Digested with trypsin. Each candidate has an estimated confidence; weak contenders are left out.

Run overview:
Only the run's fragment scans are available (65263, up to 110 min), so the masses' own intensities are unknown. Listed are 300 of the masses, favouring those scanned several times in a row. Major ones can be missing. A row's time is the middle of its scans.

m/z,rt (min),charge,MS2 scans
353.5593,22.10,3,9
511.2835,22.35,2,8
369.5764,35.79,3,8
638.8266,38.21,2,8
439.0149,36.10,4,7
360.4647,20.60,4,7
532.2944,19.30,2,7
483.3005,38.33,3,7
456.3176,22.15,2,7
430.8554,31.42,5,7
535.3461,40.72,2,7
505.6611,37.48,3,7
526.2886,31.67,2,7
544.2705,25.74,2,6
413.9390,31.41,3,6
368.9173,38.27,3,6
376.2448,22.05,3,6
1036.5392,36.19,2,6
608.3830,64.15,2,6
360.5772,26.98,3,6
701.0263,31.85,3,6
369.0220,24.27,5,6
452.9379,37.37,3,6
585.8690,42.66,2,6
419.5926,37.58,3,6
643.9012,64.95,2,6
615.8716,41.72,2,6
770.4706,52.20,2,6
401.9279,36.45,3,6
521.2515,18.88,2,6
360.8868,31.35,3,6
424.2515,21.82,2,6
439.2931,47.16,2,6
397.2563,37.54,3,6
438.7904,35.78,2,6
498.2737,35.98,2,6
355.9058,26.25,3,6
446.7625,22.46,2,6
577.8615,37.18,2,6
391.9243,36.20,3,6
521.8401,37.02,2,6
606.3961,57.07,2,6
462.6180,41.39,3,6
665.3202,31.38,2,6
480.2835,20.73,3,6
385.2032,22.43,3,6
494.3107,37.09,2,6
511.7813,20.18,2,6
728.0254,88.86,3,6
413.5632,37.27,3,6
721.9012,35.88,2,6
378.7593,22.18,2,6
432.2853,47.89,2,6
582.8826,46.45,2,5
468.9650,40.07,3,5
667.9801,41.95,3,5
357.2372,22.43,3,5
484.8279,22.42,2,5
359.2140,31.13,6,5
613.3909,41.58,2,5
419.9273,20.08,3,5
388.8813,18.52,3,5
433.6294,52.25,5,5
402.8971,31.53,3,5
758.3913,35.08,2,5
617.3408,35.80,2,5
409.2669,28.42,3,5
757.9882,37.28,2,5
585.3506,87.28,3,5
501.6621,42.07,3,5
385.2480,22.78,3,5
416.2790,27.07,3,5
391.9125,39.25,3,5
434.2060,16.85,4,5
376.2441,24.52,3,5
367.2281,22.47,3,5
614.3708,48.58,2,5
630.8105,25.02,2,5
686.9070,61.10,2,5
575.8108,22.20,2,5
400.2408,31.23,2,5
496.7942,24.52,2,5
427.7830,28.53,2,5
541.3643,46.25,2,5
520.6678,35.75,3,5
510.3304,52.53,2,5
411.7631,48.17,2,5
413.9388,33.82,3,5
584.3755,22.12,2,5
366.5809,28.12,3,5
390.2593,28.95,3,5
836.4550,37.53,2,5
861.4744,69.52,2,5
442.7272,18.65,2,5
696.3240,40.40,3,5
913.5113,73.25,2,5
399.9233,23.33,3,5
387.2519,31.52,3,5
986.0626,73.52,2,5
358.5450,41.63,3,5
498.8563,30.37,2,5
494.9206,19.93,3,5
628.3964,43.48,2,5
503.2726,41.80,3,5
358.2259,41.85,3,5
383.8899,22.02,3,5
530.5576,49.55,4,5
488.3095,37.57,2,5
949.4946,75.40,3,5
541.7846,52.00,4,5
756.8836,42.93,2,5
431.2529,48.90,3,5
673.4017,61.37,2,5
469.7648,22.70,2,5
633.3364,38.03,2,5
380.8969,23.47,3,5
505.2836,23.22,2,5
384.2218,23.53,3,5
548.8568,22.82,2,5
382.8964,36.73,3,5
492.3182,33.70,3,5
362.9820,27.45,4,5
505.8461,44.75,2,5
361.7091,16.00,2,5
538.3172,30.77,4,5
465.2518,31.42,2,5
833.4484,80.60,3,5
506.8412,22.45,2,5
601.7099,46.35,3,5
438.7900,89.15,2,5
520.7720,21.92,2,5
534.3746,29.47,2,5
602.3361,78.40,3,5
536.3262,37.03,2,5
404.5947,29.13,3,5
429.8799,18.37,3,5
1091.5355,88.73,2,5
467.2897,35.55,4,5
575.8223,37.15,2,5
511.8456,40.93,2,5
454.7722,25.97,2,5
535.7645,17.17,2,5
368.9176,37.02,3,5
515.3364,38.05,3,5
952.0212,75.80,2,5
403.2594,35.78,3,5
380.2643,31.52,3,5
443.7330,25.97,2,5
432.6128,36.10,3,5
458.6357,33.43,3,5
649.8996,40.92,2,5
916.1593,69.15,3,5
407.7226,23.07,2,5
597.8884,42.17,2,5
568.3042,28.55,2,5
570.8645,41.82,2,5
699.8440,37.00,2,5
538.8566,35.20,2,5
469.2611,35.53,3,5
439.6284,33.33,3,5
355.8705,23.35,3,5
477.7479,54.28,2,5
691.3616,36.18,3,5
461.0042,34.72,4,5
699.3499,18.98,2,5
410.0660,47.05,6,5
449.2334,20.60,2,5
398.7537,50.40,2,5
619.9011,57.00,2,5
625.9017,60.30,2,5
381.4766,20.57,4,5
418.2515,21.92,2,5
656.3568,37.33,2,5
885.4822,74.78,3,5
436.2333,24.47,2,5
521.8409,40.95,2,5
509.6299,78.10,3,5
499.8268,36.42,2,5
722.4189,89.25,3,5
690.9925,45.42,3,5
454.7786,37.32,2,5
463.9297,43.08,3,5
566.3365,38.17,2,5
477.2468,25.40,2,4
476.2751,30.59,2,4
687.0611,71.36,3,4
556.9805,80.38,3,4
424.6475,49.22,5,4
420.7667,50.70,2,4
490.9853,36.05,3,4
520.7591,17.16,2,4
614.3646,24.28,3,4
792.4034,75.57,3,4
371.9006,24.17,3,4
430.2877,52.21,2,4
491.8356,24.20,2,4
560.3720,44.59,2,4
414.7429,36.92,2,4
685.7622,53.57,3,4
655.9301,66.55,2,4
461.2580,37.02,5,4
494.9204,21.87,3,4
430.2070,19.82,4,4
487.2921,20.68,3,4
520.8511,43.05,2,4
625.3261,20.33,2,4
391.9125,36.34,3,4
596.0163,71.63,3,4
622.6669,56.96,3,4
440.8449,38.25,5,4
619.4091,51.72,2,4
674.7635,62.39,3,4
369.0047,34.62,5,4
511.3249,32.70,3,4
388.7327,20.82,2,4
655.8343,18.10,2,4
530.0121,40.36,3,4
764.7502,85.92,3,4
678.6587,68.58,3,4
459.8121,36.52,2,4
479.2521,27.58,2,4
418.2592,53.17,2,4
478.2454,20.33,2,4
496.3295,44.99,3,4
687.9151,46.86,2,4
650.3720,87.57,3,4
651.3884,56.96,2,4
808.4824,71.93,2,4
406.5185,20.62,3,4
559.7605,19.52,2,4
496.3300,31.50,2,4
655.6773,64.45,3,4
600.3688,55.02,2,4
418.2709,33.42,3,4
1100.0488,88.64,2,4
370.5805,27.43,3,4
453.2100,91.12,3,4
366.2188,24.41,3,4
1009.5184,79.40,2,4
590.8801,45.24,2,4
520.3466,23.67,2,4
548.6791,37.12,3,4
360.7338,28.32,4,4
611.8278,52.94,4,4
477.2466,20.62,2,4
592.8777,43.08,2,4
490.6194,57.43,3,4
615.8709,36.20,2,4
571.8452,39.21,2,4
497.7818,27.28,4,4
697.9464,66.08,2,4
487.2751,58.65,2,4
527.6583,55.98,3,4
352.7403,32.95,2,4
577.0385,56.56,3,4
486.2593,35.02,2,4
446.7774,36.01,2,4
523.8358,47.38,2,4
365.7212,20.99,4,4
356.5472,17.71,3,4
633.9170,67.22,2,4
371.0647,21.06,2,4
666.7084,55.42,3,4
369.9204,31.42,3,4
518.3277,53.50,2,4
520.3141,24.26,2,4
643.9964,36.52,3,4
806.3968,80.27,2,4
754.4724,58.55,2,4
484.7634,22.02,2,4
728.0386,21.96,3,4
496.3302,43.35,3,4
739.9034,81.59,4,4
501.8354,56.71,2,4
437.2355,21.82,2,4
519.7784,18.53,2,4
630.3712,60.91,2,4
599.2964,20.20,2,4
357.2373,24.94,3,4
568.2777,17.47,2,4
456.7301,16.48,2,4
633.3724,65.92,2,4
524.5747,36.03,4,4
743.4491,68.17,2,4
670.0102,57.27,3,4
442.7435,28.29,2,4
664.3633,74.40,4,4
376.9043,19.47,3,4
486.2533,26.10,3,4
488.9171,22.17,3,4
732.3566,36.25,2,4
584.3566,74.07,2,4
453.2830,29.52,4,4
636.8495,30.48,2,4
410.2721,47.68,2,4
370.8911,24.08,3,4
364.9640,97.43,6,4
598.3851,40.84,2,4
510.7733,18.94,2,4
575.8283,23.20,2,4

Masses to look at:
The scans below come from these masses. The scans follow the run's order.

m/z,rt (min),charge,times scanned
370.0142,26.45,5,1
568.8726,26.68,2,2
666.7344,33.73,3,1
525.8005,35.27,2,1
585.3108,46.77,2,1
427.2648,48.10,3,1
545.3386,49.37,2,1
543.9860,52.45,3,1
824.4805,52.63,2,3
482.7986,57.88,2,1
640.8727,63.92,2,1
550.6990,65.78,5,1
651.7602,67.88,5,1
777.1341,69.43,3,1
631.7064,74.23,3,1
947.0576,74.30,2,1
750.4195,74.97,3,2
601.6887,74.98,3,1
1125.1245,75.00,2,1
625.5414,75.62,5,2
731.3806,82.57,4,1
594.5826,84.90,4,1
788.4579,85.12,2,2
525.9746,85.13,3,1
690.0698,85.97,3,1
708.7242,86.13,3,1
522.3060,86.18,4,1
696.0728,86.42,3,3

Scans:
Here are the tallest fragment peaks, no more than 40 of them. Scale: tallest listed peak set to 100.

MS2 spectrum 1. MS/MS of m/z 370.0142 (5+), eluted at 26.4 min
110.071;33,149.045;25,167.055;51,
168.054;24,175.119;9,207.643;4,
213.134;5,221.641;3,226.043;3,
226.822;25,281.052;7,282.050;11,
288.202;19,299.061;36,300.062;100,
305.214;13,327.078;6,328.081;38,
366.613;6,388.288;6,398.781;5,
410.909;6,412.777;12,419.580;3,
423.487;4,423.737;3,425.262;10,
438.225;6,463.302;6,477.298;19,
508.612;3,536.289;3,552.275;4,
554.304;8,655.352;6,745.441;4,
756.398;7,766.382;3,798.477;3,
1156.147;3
Fragment matches: 175.119 is y1 +R, 288.202 is y2 +L, 425.262 is y3 +H, 213.134 is y3 2+, 554.304 is y4 +E, 655.352 is y5 +T, 756.398 is y6 +T, 412.777 is b2 2+ +[+304.2071]-SK[+304.2071], 477.298 is b3 2+ +E, 536.289 is y4-H2O, 438.225 is y7-H2O 2+, 366.613 is prec-NH3 5+, 110.071 is immonium H, 305.214 is tag ion
Peptide candidates: {"[+304.2071]-SK[+304.2071]EHTTEHLR": "99%"}

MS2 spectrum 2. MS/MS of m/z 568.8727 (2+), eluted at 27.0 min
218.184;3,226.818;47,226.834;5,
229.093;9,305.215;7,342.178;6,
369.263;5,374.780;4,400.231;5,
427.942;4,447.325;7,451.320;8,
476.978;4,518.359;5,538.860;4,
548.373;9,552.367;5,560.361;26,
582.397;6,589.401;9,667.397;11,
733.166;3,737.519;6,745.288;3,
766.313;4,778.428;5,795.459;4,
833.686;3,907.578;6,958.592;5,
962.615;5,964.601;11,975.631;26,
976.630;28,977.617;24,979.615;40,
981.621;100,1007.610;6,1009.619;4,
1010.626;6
Fragment matches: none made
Peptide candidates: unknown

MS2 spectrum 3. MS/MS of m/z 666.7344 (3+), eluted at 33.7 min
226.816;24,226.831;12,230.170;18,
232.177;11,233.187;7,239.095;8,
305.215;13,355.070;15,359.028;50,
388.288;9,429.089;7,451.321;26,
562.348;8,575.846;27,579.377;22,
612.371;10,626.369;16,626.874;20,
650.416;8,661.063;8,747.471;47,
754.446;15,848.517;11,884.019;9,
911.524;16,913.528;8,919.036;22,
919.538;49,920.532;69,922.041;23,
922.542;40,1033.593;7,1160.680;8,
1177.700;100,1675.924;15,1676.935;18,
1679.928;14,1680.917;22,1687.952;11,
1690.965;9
Fragment matches: 451.321 is y1 +K[+304.2071], 579.377 is y2 +Q, 650.416 is y3 +A, 747.471 is y4 +P, 848.517 is y5 +T, 1033.593 is y7 +GQ, 575.846 is b5 2+, 626.369 is b6 2+ +T, 562.348 is y2-NH3, 661.063 is prec-NH3 3+, 305.215 is tag ion, 626.874 is b6 2+ 13C
Peptide candidates: {"[+304.2071]-NNK[+304.2071]GQTPAQK[+304.2071]": "99%"}

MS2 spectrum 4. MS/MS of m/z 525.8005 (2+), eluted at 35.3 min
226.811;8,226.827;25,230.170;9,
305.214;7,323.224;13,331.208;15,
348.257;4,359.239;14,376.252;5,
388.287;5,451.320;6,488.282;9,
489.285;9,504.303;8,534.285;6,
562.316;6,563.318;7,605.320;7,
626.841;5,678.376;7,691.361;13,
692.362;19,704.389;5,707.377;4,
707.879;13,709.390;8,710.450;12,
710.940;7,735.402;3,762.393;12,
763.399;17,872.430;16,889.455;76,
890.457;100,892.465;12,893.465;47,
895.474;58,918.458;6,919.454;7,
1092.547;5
Fragment matches: none made
Peptide candidates: none found

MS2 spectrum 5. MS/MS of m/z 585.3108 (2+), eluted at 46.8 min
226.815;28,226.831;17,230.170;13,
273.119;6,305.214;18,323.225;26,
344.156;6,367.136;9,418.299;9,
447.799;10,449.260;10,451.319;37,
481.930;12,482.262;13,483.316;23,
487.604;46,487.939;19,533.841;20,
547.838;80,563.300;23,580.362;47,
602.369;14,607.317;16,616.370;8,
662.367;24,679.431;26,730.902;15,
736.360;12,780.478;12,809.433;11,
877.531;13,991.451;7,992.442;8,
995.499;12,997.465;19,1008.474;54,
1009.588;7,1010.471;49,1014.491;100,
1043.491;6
Fragment matches: 607.317 is y5, 736.360 is y6 +E, 563.300 is b2 +[+304.2071]-EE, 662.367 is b3 +V, 809.433 is b4 +F, 995.499 is b6 +AD, 273.119 is y2-NH3, 344.156 is y3-NH3, 305.214 is tag ion
Peptide candidates: {"[+304.2071]-EEVFADR": "90%"}

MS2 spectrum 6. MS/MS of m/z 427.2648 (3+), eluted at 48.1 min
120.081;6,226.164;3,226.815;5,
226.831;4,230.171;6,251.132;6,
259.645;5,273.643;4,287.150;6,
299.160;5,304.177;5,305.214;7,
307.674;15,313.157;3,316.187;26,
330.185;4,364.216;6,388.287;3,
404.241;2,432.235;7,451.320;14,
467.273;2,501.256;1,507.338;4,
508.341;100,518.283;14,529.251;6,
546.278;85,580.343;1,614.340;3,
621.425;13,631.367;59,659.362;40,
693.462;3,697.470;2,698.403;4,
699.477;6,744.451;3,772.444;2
Fragment matches: 451.320 is y1 +K[+304.2071], 226.164 is y1 2+, 508.341 is y2 +G, 621.425 is y3 +L, 304.177 is b2 +FR, 432.235 is b3 +Q, 546.278 is b4 +N, 273.643 is b4 2+, 659.362 is b5 +L, 330.185 is b5 2+, 772.444 is b6 +L, 287.150 is b2-NH3, 529.251 is b4-NH3, 404.241 is a3, 518.283 is a4, 631.367 is a5, 744.451 is a6, 120.081 is immonium F, 305.214 is tag ion
Peptide candidates: {"FRQNLLGK[+304.2071]": "99%"}

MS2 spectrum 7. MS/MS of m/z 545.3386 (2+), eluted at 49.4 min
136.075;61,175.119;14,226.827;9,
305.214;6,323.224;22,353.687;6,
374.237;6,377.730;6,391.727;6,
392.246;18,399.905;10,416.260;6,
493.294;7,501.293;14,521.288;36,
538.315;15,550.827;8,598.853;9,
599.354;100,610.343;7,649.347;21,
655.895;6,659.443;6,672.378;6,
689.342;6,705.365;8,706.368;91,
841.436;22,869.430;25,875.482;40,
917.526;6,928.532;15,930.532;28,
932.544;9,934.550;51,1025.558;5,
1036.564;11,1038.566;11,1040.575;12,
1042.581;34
Fragment matches: 175.119 is y1 +R, 672.378 is y7, 659.443 is b4, 305.214 is tag ion
Peptide candidates: {"[+304.2071]-LAGLNAAR": "70%", "[+304.2071]-LAGINAAR": "20%"}

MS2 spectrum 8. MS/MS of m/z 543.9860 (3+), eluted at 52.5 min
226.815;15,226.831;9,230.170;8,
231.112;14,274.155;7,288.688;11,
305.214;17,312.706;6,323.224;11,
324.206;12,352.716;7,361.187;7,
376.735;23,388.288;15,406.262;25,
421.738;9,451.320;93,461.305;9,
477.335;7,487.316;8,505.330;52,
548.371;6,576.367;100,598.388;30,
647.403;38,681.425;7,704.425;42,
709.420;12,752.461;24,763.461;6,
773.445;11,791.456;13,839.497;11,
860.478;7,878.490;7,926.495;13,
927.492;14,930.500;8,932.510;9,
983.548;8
Fragment matches: 451.320 is y1 +K[+304.2071], 598.388 is y2 +F, 681.425 is y3 +T[-18.0106], 752.461 is y4 +A, 376.735 is y4 2+, 839.497 is y5 +S, 983.548 is y7 +GS, 406.262 is b1 +[+304.2071]-T, 505.330 is b2 +V, 576.367 is b3 +A, 647.403 is b4 +A, 704.425 is b5 +G, 791.456 is b6 +S, 878.490 is b7 +S, 487.316 is b2-H2O, 773.445 is b6-H2O, 860.478 is b7-H2O, 477.335 is a2, 548.371 is a3, 763.461 is a6, 231.112 is int(T[-18.0106]F), 305.214 is tag ion
Peptide candidates: {"[+304.2071]-TVAAGSSAT[-18.0106]FK[+304.2071]": "90%"}

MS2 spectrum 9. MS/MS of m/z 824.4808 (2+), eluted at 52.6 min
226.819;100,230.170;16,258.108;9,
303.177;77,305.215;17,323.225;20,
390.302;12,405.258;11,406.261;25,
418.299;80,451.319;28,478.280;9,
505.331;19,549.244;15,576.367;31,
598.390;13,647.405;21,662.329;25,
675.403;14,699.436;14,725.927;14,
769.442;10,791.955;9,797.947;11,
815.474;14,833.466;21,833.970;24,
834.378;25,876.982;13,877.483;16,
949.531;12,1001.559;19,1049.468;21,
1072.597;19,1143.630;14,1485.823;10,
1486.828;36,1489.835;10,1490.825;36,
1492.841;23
Compared with scan 8, the neutral mass is about 18.01 Da heavier. Shared peaks include that scan's b1, b2, b3, b4, y1 and y2. Shifted by that mass: that scan's y3 to 699.436, y7 to 1001.559.
Fragment matches: 451.319 is y1 +K[+304.2071], 598.390 is y2 +F, 699.436 is y3 +T, 1001.559 is y7, 1072.597 is y8 +A, 1143.630 is y9 +A, 406.261 is b1 +[+304.2071]-T, 505.331 is b2 +V, 576.367 is b3 +A, 647.405 is b4 +A, 949.531 is b8, 815.474 is prec-H2O 2+, 305.215 is tag ion
Peptide candidates: {"[+304.2071]-TVAAGSSATFK[+304.2071]": "99%"}

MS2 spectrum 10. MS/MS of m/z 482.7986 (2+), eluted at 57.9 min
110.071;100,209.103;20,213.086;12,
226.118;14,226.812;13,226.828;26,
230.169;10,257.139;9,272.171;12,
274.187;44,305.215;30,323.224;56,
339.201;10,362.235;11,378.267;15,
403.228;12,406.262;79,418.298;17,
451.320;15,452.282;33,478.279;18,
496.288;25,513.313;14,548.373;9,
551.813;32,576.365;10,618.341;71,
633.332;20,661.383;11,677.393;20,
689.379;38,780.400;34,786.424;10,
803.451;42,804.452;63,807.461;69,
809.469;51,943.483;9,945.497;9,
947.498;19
Fragment matches: none made
Peptide candidates: no reliable match

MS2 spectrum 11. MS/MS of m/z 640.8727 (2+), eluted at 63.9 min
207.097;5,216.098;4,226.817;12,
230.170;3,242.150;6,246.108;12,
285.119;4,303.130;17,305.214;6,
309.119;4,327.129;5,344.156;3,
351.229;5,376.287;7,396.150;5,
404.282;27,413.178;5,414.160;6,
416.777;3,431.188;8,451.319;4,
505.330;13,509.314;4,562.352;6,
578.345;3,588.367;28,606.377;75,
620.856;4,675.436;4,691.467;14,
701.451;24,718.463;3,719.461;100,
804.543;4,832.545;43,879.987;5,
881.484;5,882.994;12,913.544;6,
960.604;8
Fragment matches: 207.097 is y2 +TS, 404.282 is b1 +[+304.2071]-V, 505.330 is b2 +T, 606.377 is b3 +T, 719.461 is b4 +I, 832.545 is b5 +I, 960.604 is b6 +Q, 246.108 is y3-H2O, 303.130 is y4-H2O, 431.188 is y5-H2O, 588.367 is b3-H2O, 701.451 is b4-H2O, 376.287 is a1, 691.467 is a4, 216.098 is int(GGT), 242.150 is int(IQ), 344.156 is int(QGGT), 305.214 is tag ion
Peptide candidates: {"[+304.2071]-VTTIIQGGTS": "99%"}

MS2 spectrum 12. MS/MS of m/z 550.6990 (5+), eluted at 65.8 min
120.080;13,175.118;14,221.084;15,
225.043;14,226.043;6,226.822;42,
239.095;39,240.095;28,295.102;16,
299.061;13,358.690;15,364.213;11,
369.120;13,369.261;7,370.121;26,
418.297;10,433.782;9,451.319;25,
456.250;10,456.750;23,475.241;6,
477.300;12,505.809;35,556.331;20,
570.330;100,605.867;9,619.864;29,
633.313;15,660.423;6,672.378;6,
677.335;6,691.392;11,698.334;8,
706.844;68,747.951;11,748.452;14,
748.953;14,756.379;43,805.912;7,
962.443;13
Fragment matches: 175.118 is y1 +R, 475.241 is y3 +YH, 962.443 is y7, 633.313 is y9 2+ +FR, 706.844 is y10 2+ +F, 756.379 is y11 2+ +V, 805.912 is y12 2+ +V, 369.261 is b1 2+ +[+304.2071]-K[+304.2071], 433.782 is b2 2+ +E, 477.300 is b3 2+ +S, 505.809 is b4 2+ +G, 570.330 is b5 2+ +E, 619.864 is b6 2+ +V, 698.334 is y10-NH3 2+, 120.080 is immonium F
Peptide candidates: {"[+304.2071]-K[+304.2071]ESGEVVFFRPEFNYHR": "99%"}

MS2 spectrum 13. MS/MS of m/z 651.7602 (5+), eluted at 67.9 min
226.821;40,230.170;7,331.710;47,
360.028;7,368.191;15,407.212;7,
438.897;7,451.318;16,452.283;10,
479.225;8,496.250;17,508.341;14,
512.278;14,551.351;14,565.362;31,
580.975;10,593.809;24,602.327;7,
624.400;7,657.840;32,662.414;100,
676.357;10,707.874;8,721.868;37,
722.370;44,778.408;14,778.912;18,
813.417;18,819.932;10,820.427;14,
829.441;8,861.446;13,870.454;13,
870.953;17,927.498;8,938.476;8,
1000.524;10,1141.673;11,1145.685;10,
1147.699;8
Fragment matches: 451.318 is y1 +K[+304.2071], 508.341 is y2 +G, 565.362 is y3 +G, 662.414 is y4 +P, 331.710 is y4 2+, 676.357 is b4, 813.417 is b5 +H, 407.212 is b5 2+, 512.278 is b7 2+ +PL, 593.809 is b8 2+ +Y, 657.840 is b9 2+ +Q, 721.868 is b10 2+ +Q, 778.408 is b11 2+ +L, 819.932 is b12-H2O 2+, 820.427 is b12-NH3 2+, 870.454 is b13-H2O 2+, 368.191 is int(QPAA), 496.250 is int(PAAQQ), 722.370 is b10 2+ 13C, 778.912 is b11 2+ 13C, 870.953 is b13-H2O 2+ 13C
Peptide candidates: {"[+304.2071]-GEGQHPLYQQLTTLQPAAQQVPGGK[+304.2071]": "90%"}

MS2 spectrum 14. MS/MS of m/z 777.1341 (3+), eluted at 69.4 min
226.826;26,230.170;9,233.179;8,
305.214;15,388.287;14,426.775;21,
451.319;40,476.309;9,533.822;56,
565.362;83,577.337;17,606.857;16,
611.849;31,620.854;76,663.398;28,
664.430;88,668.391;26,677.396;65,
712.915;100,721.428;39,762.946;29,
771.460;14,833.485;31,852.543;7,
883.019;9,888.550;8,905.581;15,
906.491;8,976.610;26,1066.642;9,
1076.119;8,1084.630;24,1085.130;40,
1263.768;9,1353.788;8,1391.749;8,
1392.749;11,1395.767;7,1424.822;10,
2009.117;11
Fragment matches: 451.319 is y1 +K[+304.2071], 565.362 is y2 +N, 664.430 is y3 +V, 905.581 is y5 +QI, 976.610 is y6 +A, 1263.768 is y9 +SSI, 852.543 is b2 +[+304.2071]-K[+304.2071]D, 426.775 is b2 2+, 476.309 is b3 2+ +V, 1066.642 is b4 +D, 533.822 is b4 2+, 577.337 is b5 2+ +S, 620.854 is b6 2+ +S, 1353.788 is b7 +I, 677.396 is b7 2+, 1424.822 is b8 +A, 712.915 is b8 2+, 833.485 is b10 2+ +QI, 883.019 is b11 2+ +V, 888.550 is y5-NH3, 611.849 is b6-H2O 2+, 668.391 is b7-H2O 2+, 771.460 is prec-NH3 3+, 305.214 is tag ion
Peptide candidates: {"[+304.2071]-K[+304.2071]DVDSSIAQIVNK[+304.2071]": "99%"}

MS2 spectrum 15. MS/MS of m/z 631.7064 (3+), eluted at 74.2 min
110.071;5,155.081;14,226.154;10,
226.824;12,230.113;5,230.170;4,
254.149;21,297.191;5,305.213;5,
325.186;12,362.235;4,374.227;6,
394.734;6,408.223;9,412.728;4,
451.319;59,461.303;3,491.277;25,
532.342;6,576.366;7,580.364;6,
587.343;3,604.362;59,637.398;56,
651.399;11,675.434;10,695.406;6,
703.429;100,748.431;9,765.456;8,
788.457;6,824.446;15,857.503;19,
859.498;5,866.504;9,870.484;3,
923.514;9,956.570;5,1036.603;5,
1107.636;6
Fragment matches: 451.319 is y1 +K[+304.2071], 637.398 is y2 +W, 765.456 is y3 +Q, 866.504 is y4 +T, 1036.603 is y6 +VA, 362.235 is b1 +[+304.2071]-G, 491.277 is b2 +E, 604.362 is b3 +I, 703.429 is b4 +V, 857.503 is b6 +PG, 956.570 is b7 +V, 748.431 is y3-NH3, 576.366 is a3, 675.434 is a4, 155.081 is int(PG), 230.113 is int(TQ), 254.149 is int(VPG), 325.186 is int(PGVA), 305.213 is tag ion
Peptide candidates: {"[+304.2071]-GEIVPGVATQWK[+304.2071]": "99%"}

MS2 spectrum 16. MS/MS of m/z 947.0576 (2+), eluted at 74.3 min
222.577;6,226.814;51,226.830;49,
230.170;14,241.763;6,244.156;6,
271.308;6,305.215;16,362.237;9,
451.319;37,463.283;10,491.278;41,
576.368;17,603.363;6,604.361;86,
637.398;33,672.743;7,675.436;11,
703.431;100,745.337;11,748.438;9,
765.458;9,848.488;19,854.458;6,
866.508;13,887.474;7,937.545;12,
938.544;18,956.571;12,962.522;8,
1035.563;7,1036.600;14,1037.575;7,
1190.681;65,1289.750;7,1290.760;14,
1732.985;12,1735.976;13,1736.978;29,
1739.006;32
Same neutral mass as scan 15, in a different charge state and at about the same time. Recurring here: scan 15's b3, b4, b7, y1, y2, y3, y4 and y6.
Fragment matches: 451.319 is y1 +K[+304.2071], 637.398 is y2 +W, 765.458 is y3 +Q, 866.508 is y4 +T, 937.545 is y5 +A, 1036.600 is y6 +V, 1190.681 is y8 +PG, 1289.750 is y9 +V, 362.237 is b1 +[+304.2071]-G, 491.278 is b2 +E, 604.361 is b3 +I, 703.431 is b4 +V, 956.571 is b7 +PGV, 748.438 is y3-NH3, 848.488 is y4-H2O, 463.283 is a2, 576.368 is a3, 675.436 is a4, 938.544 is prec-NH3 2+, 305.215 is tag ion
Peptide candidates: {"[+304.2071]-GEIVPGVATQWK[+304.2071]": "99%"}

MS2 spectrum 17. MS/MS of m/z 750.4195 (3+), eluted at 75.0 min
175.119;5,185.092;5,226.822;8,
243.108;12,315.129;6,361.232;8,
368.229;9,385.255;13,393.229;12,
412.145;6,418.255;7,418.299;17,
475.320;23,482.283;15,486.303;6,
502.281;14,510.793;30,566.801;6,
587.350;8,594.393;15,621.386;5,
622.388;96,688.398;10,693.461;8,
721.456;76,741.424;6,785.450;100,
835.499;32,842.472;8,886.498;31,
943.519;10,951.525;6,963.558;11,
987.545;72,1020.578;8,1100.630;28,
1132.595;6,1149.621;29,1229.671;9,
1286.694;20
Fragment matches: 175.119 is y1 +R, 385.255 is y3 +PI, 486.303 is y4 +T, 587.350 is y5 +T, 688.398 is y6 +T, 785.450 is y7 +P, 393.229 is y7 2+, 886.498 is y8 +T, 987.545 is y9 +T, 1100.630 is y10 +I, 1229.671 is y11 +E, 1286.694 is y12 +G, 418.299 is b1 +[+304.2071]-L, 475.320 is b2 +G, 622.388 is b3 +F, 721.456 is b4 +V, 835.499 is b5 +N, 963.558 is b6 +Q, 1020.578 is b7 +G, 1149.621 is b8 +E, 368.229 is y3-NH3, 1132.595 is b8-NH3, 594.393 is a3, 693.461 is a4, 243.108 is int(NQ), 315.129 is int(QGE)
Peptide candidates: {"[+304.2071]-LGFVNQGEITTPTTTPIR": "99%"}

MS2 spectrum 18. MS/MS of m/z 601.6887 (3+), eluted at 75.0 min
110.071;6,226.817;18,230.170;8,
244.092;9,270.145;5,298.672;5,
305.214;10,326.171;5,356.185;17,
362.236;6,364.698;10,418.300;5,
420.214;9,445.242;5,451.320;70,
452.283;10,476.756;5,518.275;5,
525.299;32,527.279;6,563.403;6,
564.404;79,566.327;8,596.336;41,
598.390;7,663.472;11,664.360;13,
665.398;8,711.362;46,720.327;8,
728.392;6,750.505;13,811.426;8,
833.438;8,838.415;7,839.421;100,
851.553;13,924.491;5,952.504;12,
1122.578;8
Fragment matches: 451.320 is y1 +K[+304.2071], 564.404 is y2 +L, 663.472 is y3 +V, 750.505 is y4 +S, 851.553 is y5 +T, 362.236 is b1 +[+304.2071]-G, 525.299 is b2 +Y, 596.336 is b3 +A, 711.362 is b4 +D, 839.421 is b5 +Q, 952.504 is b6 +I, 1122.578 is b8-H2O, 811.426 is a5, 244.092 is int(DQ), 305.214 is tag ion
Peptide candidates: {"[+304.2071]-GYADQITSVLK[+304.2071]": "99%"}

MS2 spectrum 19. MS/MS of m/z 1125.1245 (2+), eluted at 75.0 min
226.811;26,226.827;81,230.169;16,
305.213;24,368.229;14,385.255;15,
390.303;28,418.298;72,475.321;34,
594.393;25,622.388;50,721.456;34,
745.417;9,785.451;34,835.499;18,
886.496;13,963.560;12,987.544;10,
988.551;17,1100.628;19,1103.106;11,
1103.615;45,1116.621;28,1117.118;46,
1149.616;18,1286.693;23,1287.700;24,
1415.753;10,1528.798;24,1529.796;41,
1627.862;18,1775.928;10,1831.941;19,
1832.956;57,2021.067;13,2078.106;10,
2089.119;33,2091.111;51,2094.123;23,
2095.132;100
The same neutral mass as scan 17, in a different charge state and at about the same time. Shared peaks include that scan's b6, b8, y3, y7, y8, y9, y10 and y12.
Fragment matches: 385.255 is y3 +PIR, 785.451 is y7, 886.496 is y8 +T, 987.544 is y9 +T, 1100.628 is y10 +I, 1286.693 is y12 +GE, 1528.798 is y14 +NQ, 1627.862 is y15 +V, 1831.941 is y17 +GF, 418.298 is b1 +[+304.2071]-L, 475.321 is b2 +G, 622.388 is b3 +F, 721.456 is b4 +V, 835.499 is b5 +N, 963.560 is b6 +Q, 1149.616 is b8 +GE, 368.229 is y3-NH3, 390.303 is a1, 594.393 is a3, 1116.621 is prec-NH3 2+, 305.213 is tag ion, 1117.118 is prec-NH3 2+ 13C, 1287.700 is y12 13C, 1529.796 is y14 13C
Peptide candidates: {"[+304.2071]-LGFVNQGEITTPTTTPIR": "99%"}

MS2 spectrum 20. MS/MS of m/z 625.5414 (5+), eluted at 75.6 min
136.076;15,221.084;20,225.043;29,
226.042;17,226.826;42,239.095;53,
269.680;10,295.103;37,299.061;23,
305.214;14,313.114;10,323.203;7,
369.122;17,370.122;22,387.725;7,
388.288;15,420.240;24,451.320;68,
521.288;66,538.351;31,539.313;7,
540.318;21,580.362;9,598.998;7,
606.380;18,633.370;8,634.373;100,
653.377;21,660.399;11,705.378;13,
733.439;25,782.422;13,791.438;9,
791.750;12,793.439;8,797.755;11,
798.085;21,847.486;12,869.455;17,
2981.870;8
Fragment matches: 451.320 is y1 +K[+304.2071], 538.351 is y2 +S, 269.680 is y2 2+, 653.377 is y3 +D, 782.422 is y4 +E, 869.455 is y5 +S, 598.998 is y10 3+, 705.378 is y13 3+ +FTA, 797.755 is y15 3+ +NY, 420.240 is b1 +[+304.2071]-D, 521.288 is b2 +T, 634.373 is b3 +L, 733.439 is b4 +V, 847.486 is b5 +N, 606.380 is a3, 136.076 is immonium Y, 305.214 is tag ion, 798.085 is y15 3+ 13C
Peptide candidates: {"[+304.2071]-DTLVNYFTAHK[+304.2071]DQLSEDSK[+304.2071]": "99%"}

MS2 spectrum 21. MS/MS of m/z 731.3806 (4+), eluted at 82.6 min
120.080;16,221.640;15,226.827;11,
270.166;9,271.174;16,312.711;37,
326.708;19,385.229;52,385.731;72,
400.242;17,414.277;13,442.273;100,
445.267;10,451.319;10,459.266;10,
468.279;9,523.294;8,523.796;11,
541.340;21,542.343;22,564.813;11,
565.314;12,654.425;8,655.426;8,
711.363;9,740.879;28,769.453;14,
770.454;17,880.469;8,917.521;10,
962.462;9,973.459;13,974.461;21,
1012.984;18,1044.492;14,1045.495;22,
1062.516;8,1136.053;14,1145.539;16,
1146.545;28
Fragment matches: 880.469 is y7, 740.879 is y12 2+, 962.462 is y16 2+, 1012.984 is y17 2+ +T, 1062.516 is y18 2+ +V, 1136.053 is y19 2+ +F, 442.273 is b1 +[+304.2071]-H, 221.640 is b1 2+, 270.166 is b2 2+ +P, 326.708 is b3 2+ +L, 400.242 is b4 2+ +F, 414.277 is a1, 120.080 is immonium F
Peptide candidates: {"[+304.2071]-HPLFVTNVDDTRLDDIAAWTYR": "90%"}

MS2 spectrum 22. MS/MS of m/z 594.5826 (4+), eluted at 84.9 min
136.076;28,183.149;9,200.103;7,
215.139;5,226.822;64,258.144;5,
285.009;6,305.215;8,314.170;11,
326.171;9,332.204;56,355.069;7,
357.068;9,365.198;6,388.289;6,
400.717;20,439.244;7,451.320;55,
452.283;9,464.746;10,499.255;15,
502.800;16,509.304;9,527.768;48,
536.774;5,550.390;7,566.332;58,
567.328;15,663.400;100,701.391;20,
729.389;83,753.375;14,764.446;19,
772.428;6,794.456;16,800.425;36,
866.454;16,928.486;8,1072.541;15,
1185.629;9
Fragment matches: 451.320 is y1 +K[+304.2071], 663.400 is y3 +PD, 332.204 is y3 2+, 764.446 is y4 +T, 452.283 is b1 +[+304.2071]-F, 509.304 is b2 +G, 566.332 is b3 +G, 729.389 is b4 +Y, 800.425 is b5 +A, 928.486 is b6 +Q, 1072.541 is b8 +SG, 1185.629 is b9 +L, 701.391 is a4, 772.428 is a5, 200.103 is int(AQ), 215.139 is int(IT), 258.144 is int(SGL), 314.170 is int(LAE), 136.076 is immonium Y, 305.215 is tag ion
Peptide candidates: {"[+304.2071]-FGGYAQSGLLAEITPDK[+304.2071]": "99%"}

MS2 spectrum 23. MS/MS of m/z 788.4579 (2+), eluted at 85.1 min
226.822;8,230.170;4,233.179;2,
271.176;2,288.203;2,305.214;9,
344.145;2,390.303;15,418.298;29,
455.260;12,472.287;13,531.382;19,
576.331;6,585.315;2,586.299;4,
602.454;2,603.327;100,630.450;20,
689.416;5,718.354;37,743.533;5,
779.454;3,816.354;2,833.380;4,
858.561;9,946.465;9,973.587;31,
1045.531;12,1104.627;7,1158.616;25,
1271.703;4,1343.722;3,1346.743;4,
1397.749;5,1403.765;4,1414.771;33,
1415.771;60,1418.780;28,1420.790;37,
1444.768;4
Fragment matches: 288.203 is y2 +IR, 472.287 is y4 +PS, 603.327 is y5 +M, 718.354 is y6 +D, 833.380 is y7 +D, 946.465 is y8 +I, 1045.531 is y9 +V, 1158.616 is y10 +L, 418.298 is b1 +[+304.2071]-I, 531.382 is b2 +L, 630.450 is b3 +V, 743.533 is b4 +I, 858.561 is b5 +D, 973.587 is b6 +D, 1104.627 is b7 +M, 271.176 is y2-NH3, 455.260 is y4-NH3, 585.315 is y5-H2O, 586.299 is y5-NH3, 816.354 is y7-NH3, 390.303 is a1, 602.454 is a3, 779.454 is prec-H2O 2+, 344.145 is int(IDD), 305.214 is tag ion
Peptide candidates: {"[+304.2071]-ILVIDDMPSIR": "99%"}

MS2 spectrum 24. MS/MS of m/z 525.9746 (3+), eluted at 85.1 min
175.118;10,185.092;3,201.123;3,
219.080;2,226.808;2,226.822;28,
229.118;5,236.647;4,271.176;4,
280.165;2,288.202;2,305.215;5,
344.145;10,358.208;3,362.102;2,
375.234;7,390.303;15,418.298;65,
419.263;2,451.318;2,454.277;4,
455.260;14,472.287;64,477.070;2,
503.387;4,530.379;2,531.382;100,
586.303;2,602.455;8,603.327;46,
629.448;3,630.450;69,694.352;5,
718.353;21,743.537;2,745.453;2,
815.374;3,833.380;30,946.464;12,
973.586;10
Same neutral mass as scan 23, in a different charge state and at about the same time. The peaks in common include scan 23's b4, b6, y2, y4, y5, y6, y7 and y8.
Fragment matches: 175.118 is y1 +R, 288.202 is y2 +I, 375.234 is y3 +S, 472.287 is y4 +P, 236.647 is y4 2+, 603.327 is y5 +M, 718.353 is y6 +D, 833.380 is y7 +D, 946.464 is y8 +I, 418.298 is b1 +[+304.2071]-I, 531.382 is b2 +L, 630.450 is b3 +V, 743.537 is b4 +I, 973.586 is b6 +DD, 271.176 is y2-NH3, 358.208 is y3-NH3, 454.277 is y4-H2O, 455.260 is y4-NH3, 586.303 is y5-NH3, 815.374 is y7-H2O, 390.303 is a1, 503.387 is a2, 602.455 is a3, 185.092 is int(PS), 201.123 is int(SI), 229.118 is int(ID), 344.145 is int(IDD), 362.102 is int(DDM), 305.215 is tag ion
Peptide candidates: {"[+304.2071]-ILVIDDMPSIR": "99%"}

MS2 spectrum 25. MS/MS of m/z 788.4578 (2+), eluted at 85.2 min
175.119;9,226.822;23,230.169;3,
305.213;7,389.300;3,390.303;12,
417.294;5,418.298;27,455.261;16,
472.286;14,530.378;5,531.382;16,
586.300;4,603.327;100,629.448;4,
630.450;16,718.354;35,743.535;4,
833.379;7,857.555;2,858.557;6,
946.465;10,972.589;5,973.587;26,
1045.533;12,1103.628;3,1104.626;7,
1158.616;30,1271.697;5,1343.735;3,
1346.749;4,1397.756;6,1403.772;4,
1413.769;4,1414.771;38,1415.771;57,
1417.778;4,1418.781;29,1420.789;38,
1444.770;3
The same precursor as scan 23 and at about the same time. Recurring here: scan 23's b7, y4, y5, y6, y7, y8, y9 and y10.
Fragment matches: 175.119 is y1 +R, 472.286 is y4 +PSI, 603.327 is y5 +M, 718.354 is y6 +D, 833.379 is y7 +D, 946.465 is y8 +I, 1045.533 is y9 +V, 1158.616 is y10 +L, 418.298 is b1 +[+304.2071]-I, 531.382 is b2 +L, 630.450 is b3 +V, 743.535 is b4 +I, 858.557 is b5 +D, 973.587 is b6 +D, 1104.626 is b7 +M, 455.261 is y4-NH3, 586.300 is y5-NH3, 390.303 is a1, 305.213 is tag ion
Peptide candidates: {"[+304.2071]-ILVIDDMPSIR": "99%"}

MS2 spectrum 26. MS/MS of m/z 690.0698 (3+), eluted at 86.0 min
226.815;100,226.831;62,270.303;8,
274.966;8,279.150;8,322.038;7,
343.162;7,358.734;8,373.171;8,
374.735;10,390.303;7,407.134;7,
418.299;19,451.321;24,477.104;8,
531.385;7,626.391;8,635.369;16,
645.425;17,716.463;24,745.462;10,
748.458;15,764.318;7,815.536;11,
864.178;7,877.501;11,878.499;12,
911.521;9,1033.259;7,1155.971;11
Fragment matches: 451.321 is y1 +K[+304.2071], 635.369 is y3 +D[-18.0106]S, 748.458 is y4 +L, 374.735 is y4 2+, 911.521 is y5 +Y, 418.299 is b1 +[+304.2071]-L, 531.385 is b2 +I, 645.425 is b3 +N, 716.463 is b4 +A, 815.536 is b5 +V, 390.303 is a1, 343.162 is int(VQD)
Peptide candidates: {"[+304.2071]-LINAVQDVYLD[-18.0106]SK[+304.2071]": "55%", "[+304.2071]-LINAVQDVYLDS[-18.0106]K[+304.2071]": "35%"}

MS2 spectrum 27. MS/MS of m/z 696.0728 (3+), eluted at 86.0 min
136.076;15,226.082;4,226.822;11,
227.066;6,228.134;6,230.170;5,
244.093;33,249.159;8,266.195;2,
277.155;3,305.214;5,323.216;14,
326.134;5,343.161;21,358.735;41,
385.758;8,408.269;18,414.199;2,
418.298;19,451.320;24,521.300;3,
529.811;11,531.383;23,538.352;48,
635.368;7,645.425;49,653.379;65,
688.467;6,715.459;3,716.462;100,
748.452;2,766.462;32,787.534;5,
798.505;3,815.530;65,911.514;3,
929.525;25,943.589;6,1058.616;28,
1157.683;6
Fragment matches: 451.320 is y1 +K[+304.2071], 538.352 is y2 +S, 653.379 is y3 +D, 766.462 is y4 +L, 929.525 is y5 +Y, 418.298 is b1 +[+304.2071]-L, 531.383 is b2 +I, 645.425 is b3 +N, 716.462 is b4 +A, 815.530 is b5 +V, 943.589 is b6 +Q, 1058.616 is b7 +D, 1157.683 is b8 +V, 635.368 is y3-H2O, 748.452 is y4-H2O, 911.514 is y5-H2O, 798.505 is b5-NH3, 688.467 is a4, 787.534 is a5, 228.134 is int(IN), 244.093 is int(QD), 249.159 is int(YL-CO), 277.155 is int(YL), 343.161 is int(VQD), 414.199 is int(AVQD), 136.076 is immonium Y, 305.214 is tag ion
Peptide candidates: {"[+304.2071]-LINAVQDVYLDSK[+304.2071]": "99%"}

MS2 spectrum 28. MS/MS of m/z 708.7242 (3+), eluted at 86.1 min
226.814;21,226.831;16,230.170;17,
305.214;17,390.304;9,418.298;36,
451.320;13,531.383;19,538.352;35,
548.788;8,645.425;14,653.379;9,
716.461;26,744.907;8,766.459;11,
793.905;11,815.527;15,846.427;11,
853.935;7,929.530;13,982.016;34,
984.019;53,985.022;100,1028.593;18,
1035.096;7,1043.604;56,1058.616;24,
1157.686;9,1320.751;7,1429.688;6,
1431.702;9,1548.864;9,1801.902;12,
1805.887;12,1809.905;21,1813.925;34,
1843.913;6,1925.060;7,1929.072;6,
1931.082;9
Against scan 27, this peptide measures about 37.95 Da heavier. Recurring here: scan 27's b3, b4, b5, y1, y2, y3, y4 and y5.
Fragment matches: 451.320 is y1 +K[+304.2071], 538.352 is y2 +S, 653.379 is y3 +D, 766.459 is y4 +L, 929.530 is y5 +Y, 1028.593 is y6 +V, 853.935 is y12 2+, 418.298 is b1 +[+304.2071]-L, 531.383 is b2 +I, 645.425 is b3 +N, 716.461 is b4 +A, 815.527 is b5 +V, 390.304 is a1, 305.214 is tag ion
Peptide candidates: {"[+304.2071]-LINAVQDVYLDSK[+304.2071], carrying a potassium ion in place of a proton (+37.956 Da) at an undetermined site": "90%"}

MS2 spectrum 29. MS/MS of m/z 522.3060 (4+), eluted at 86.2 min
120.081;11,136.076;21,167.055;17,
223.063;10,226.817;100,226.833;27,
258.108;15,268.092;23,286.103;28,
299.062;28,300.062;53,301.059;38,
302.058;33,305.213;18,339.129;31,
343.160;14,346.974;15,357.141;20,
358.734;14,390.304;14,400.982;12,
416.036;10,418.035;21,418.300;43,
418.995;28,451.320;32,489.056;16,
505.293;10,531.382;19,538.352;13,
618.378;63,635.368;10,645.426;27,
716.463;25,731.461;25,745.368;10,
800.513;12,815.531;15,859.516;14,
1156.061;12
The same neutral mass as scan 27, at another charge and at about the same time. Recurring here: scan 27's b1, b2, b3, b4, b5, y1 and y2.
Fragment matches: 451.320 is y1 +K[+304.2071], 538.352 is y2 +S, 418.300 is b1 +[+304.2071]-L, 531.382 is b2 +I, 645.426 is b3 +N, 716.463 is b4 +A, 815.531 is b5 +V, 635.368 is y3-H2O, 390.304 is a1, 343.160 is int(VQD), 136.076 is immonium Y, 305.213 is tag ion
Peptide candidates: {"[+304.2071]-LINAVQDVYLDSK[+304.2071]": "99%"}

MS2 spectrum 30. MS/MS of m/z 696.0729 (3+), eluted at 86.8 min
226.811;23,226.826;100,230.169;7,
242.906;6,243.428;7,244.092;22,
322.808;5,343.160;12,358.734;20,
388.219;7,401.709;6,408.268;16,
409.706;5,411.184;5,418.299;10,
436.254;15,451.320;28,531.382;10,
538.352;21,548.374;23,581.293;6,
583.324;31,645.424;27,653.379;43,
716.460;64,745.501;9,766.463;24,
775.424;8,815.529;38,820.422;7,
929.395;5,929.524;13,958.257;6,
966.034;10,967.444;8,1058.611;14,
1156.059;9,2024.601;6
The same precursor as scan 27. Shared peaks include scan 27's b4, b5, b7, y1, y2, y3, y4 and y5.
Fragment matches: 451.320 is y1 +K[+304.2071], 538.352 is y2 +S, 653.379 is y3 +D, 766.463 is y4 +L, 929.524 is y5 +Y, 418.299 is b1 +[+304.2071]-L, 531.382 is b2 +I, 645.424 is b3 +N, 716.460 is b4 +A, 815.529 is b5 +V, 1058.611 is b7 +QD, 244.092 is int(QD), 343.160 is int(VQD)
Peptide candidates: {"[+304.2071]-LINAVQDVYLDSK[+304.2071]": "99%"}

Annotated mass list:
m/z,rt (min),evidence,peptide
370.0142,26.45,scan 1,[+304.2071]-SK[+304.2071]EHTTEHLR
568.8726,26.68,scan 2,unlabelled
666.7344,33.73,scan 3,[+304.2071]-NNK[+304.2071]GQTPAQK[+304.2071]
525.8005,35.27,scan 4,unlabelled
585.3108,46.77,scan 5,[+304.2071]-EEVFADR
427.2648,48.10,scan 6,FRQNLLGK[+304.2071]
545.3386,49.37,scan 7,[+304.2071]-LAGLNAAR (I or L uncertain)
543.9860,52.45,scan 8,[+304.2071]-TVAAGSSAT[-18.0106]FK[+304.2071]
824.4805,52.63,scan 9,[+304.2071]-TVAAGSSATFK[+304.2071]
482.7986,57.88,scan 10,unlabelled
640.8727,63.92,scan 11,[+304.2071]-VTTIIQGGTS
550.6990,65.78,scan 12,[+304.2071]-K[+304.2071]ESGEVVFFRPEFNYHR
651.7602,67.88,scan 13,[+304.2071]-GEGQHPLYQQLTTLQPAAQQVPGGK[+304.2071]
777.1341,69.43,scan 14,[+304.2071]-K[+304.2071]DVDSSIAQIVNK[+304.2071]
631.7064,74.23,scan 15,[+304.2071]-GEIVPGVATQWK[+304.2071]
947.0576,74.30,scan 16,[+304.2071]-GEIVPGVATQWK[+304.2071]
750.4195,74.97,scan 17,[+304.2071]-LGFVNQGEITTPTTTPIR
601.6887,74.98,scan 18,[+304.2071]-GYADQITSVLK[+304.2071]
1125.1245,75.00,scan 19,[+304.2071]-LGFVNQGEITTPTTTPIR
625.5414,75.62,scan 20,[+304.2071]-DTLVNYFTAHK[+304.2071]DQLSEDSK[+304.2071]
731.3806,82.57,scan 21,[+304.2071]-HPLFVTNVDDTRLDDIAAWTYR
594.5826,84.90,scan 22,[+304.2071]-FGGYAQSGLLAEITPDK[+304.2071]
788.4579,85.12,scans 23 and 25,[+304.2071]-ILVIDDMPSIR
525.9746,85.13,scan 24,[+304.2071]-ILVIDDMPSIR
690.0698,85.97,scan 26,[+304.2071]-LINAVQDVYLD[-18.0106]SK[+304.2071] (site uncertain)
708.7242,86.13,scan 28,[+304.2071]-LINAVQDVYLDSK[+304.2071] with a potassium ion in place of a proton (+37.956 Da); the site is not settled
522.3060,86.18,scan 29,[+304.2071]-LINAVQDVYLDSK[+304.2071]
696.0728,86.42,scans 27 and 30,[+304.2071]-LINAVQDVYLDSK[+304.2071]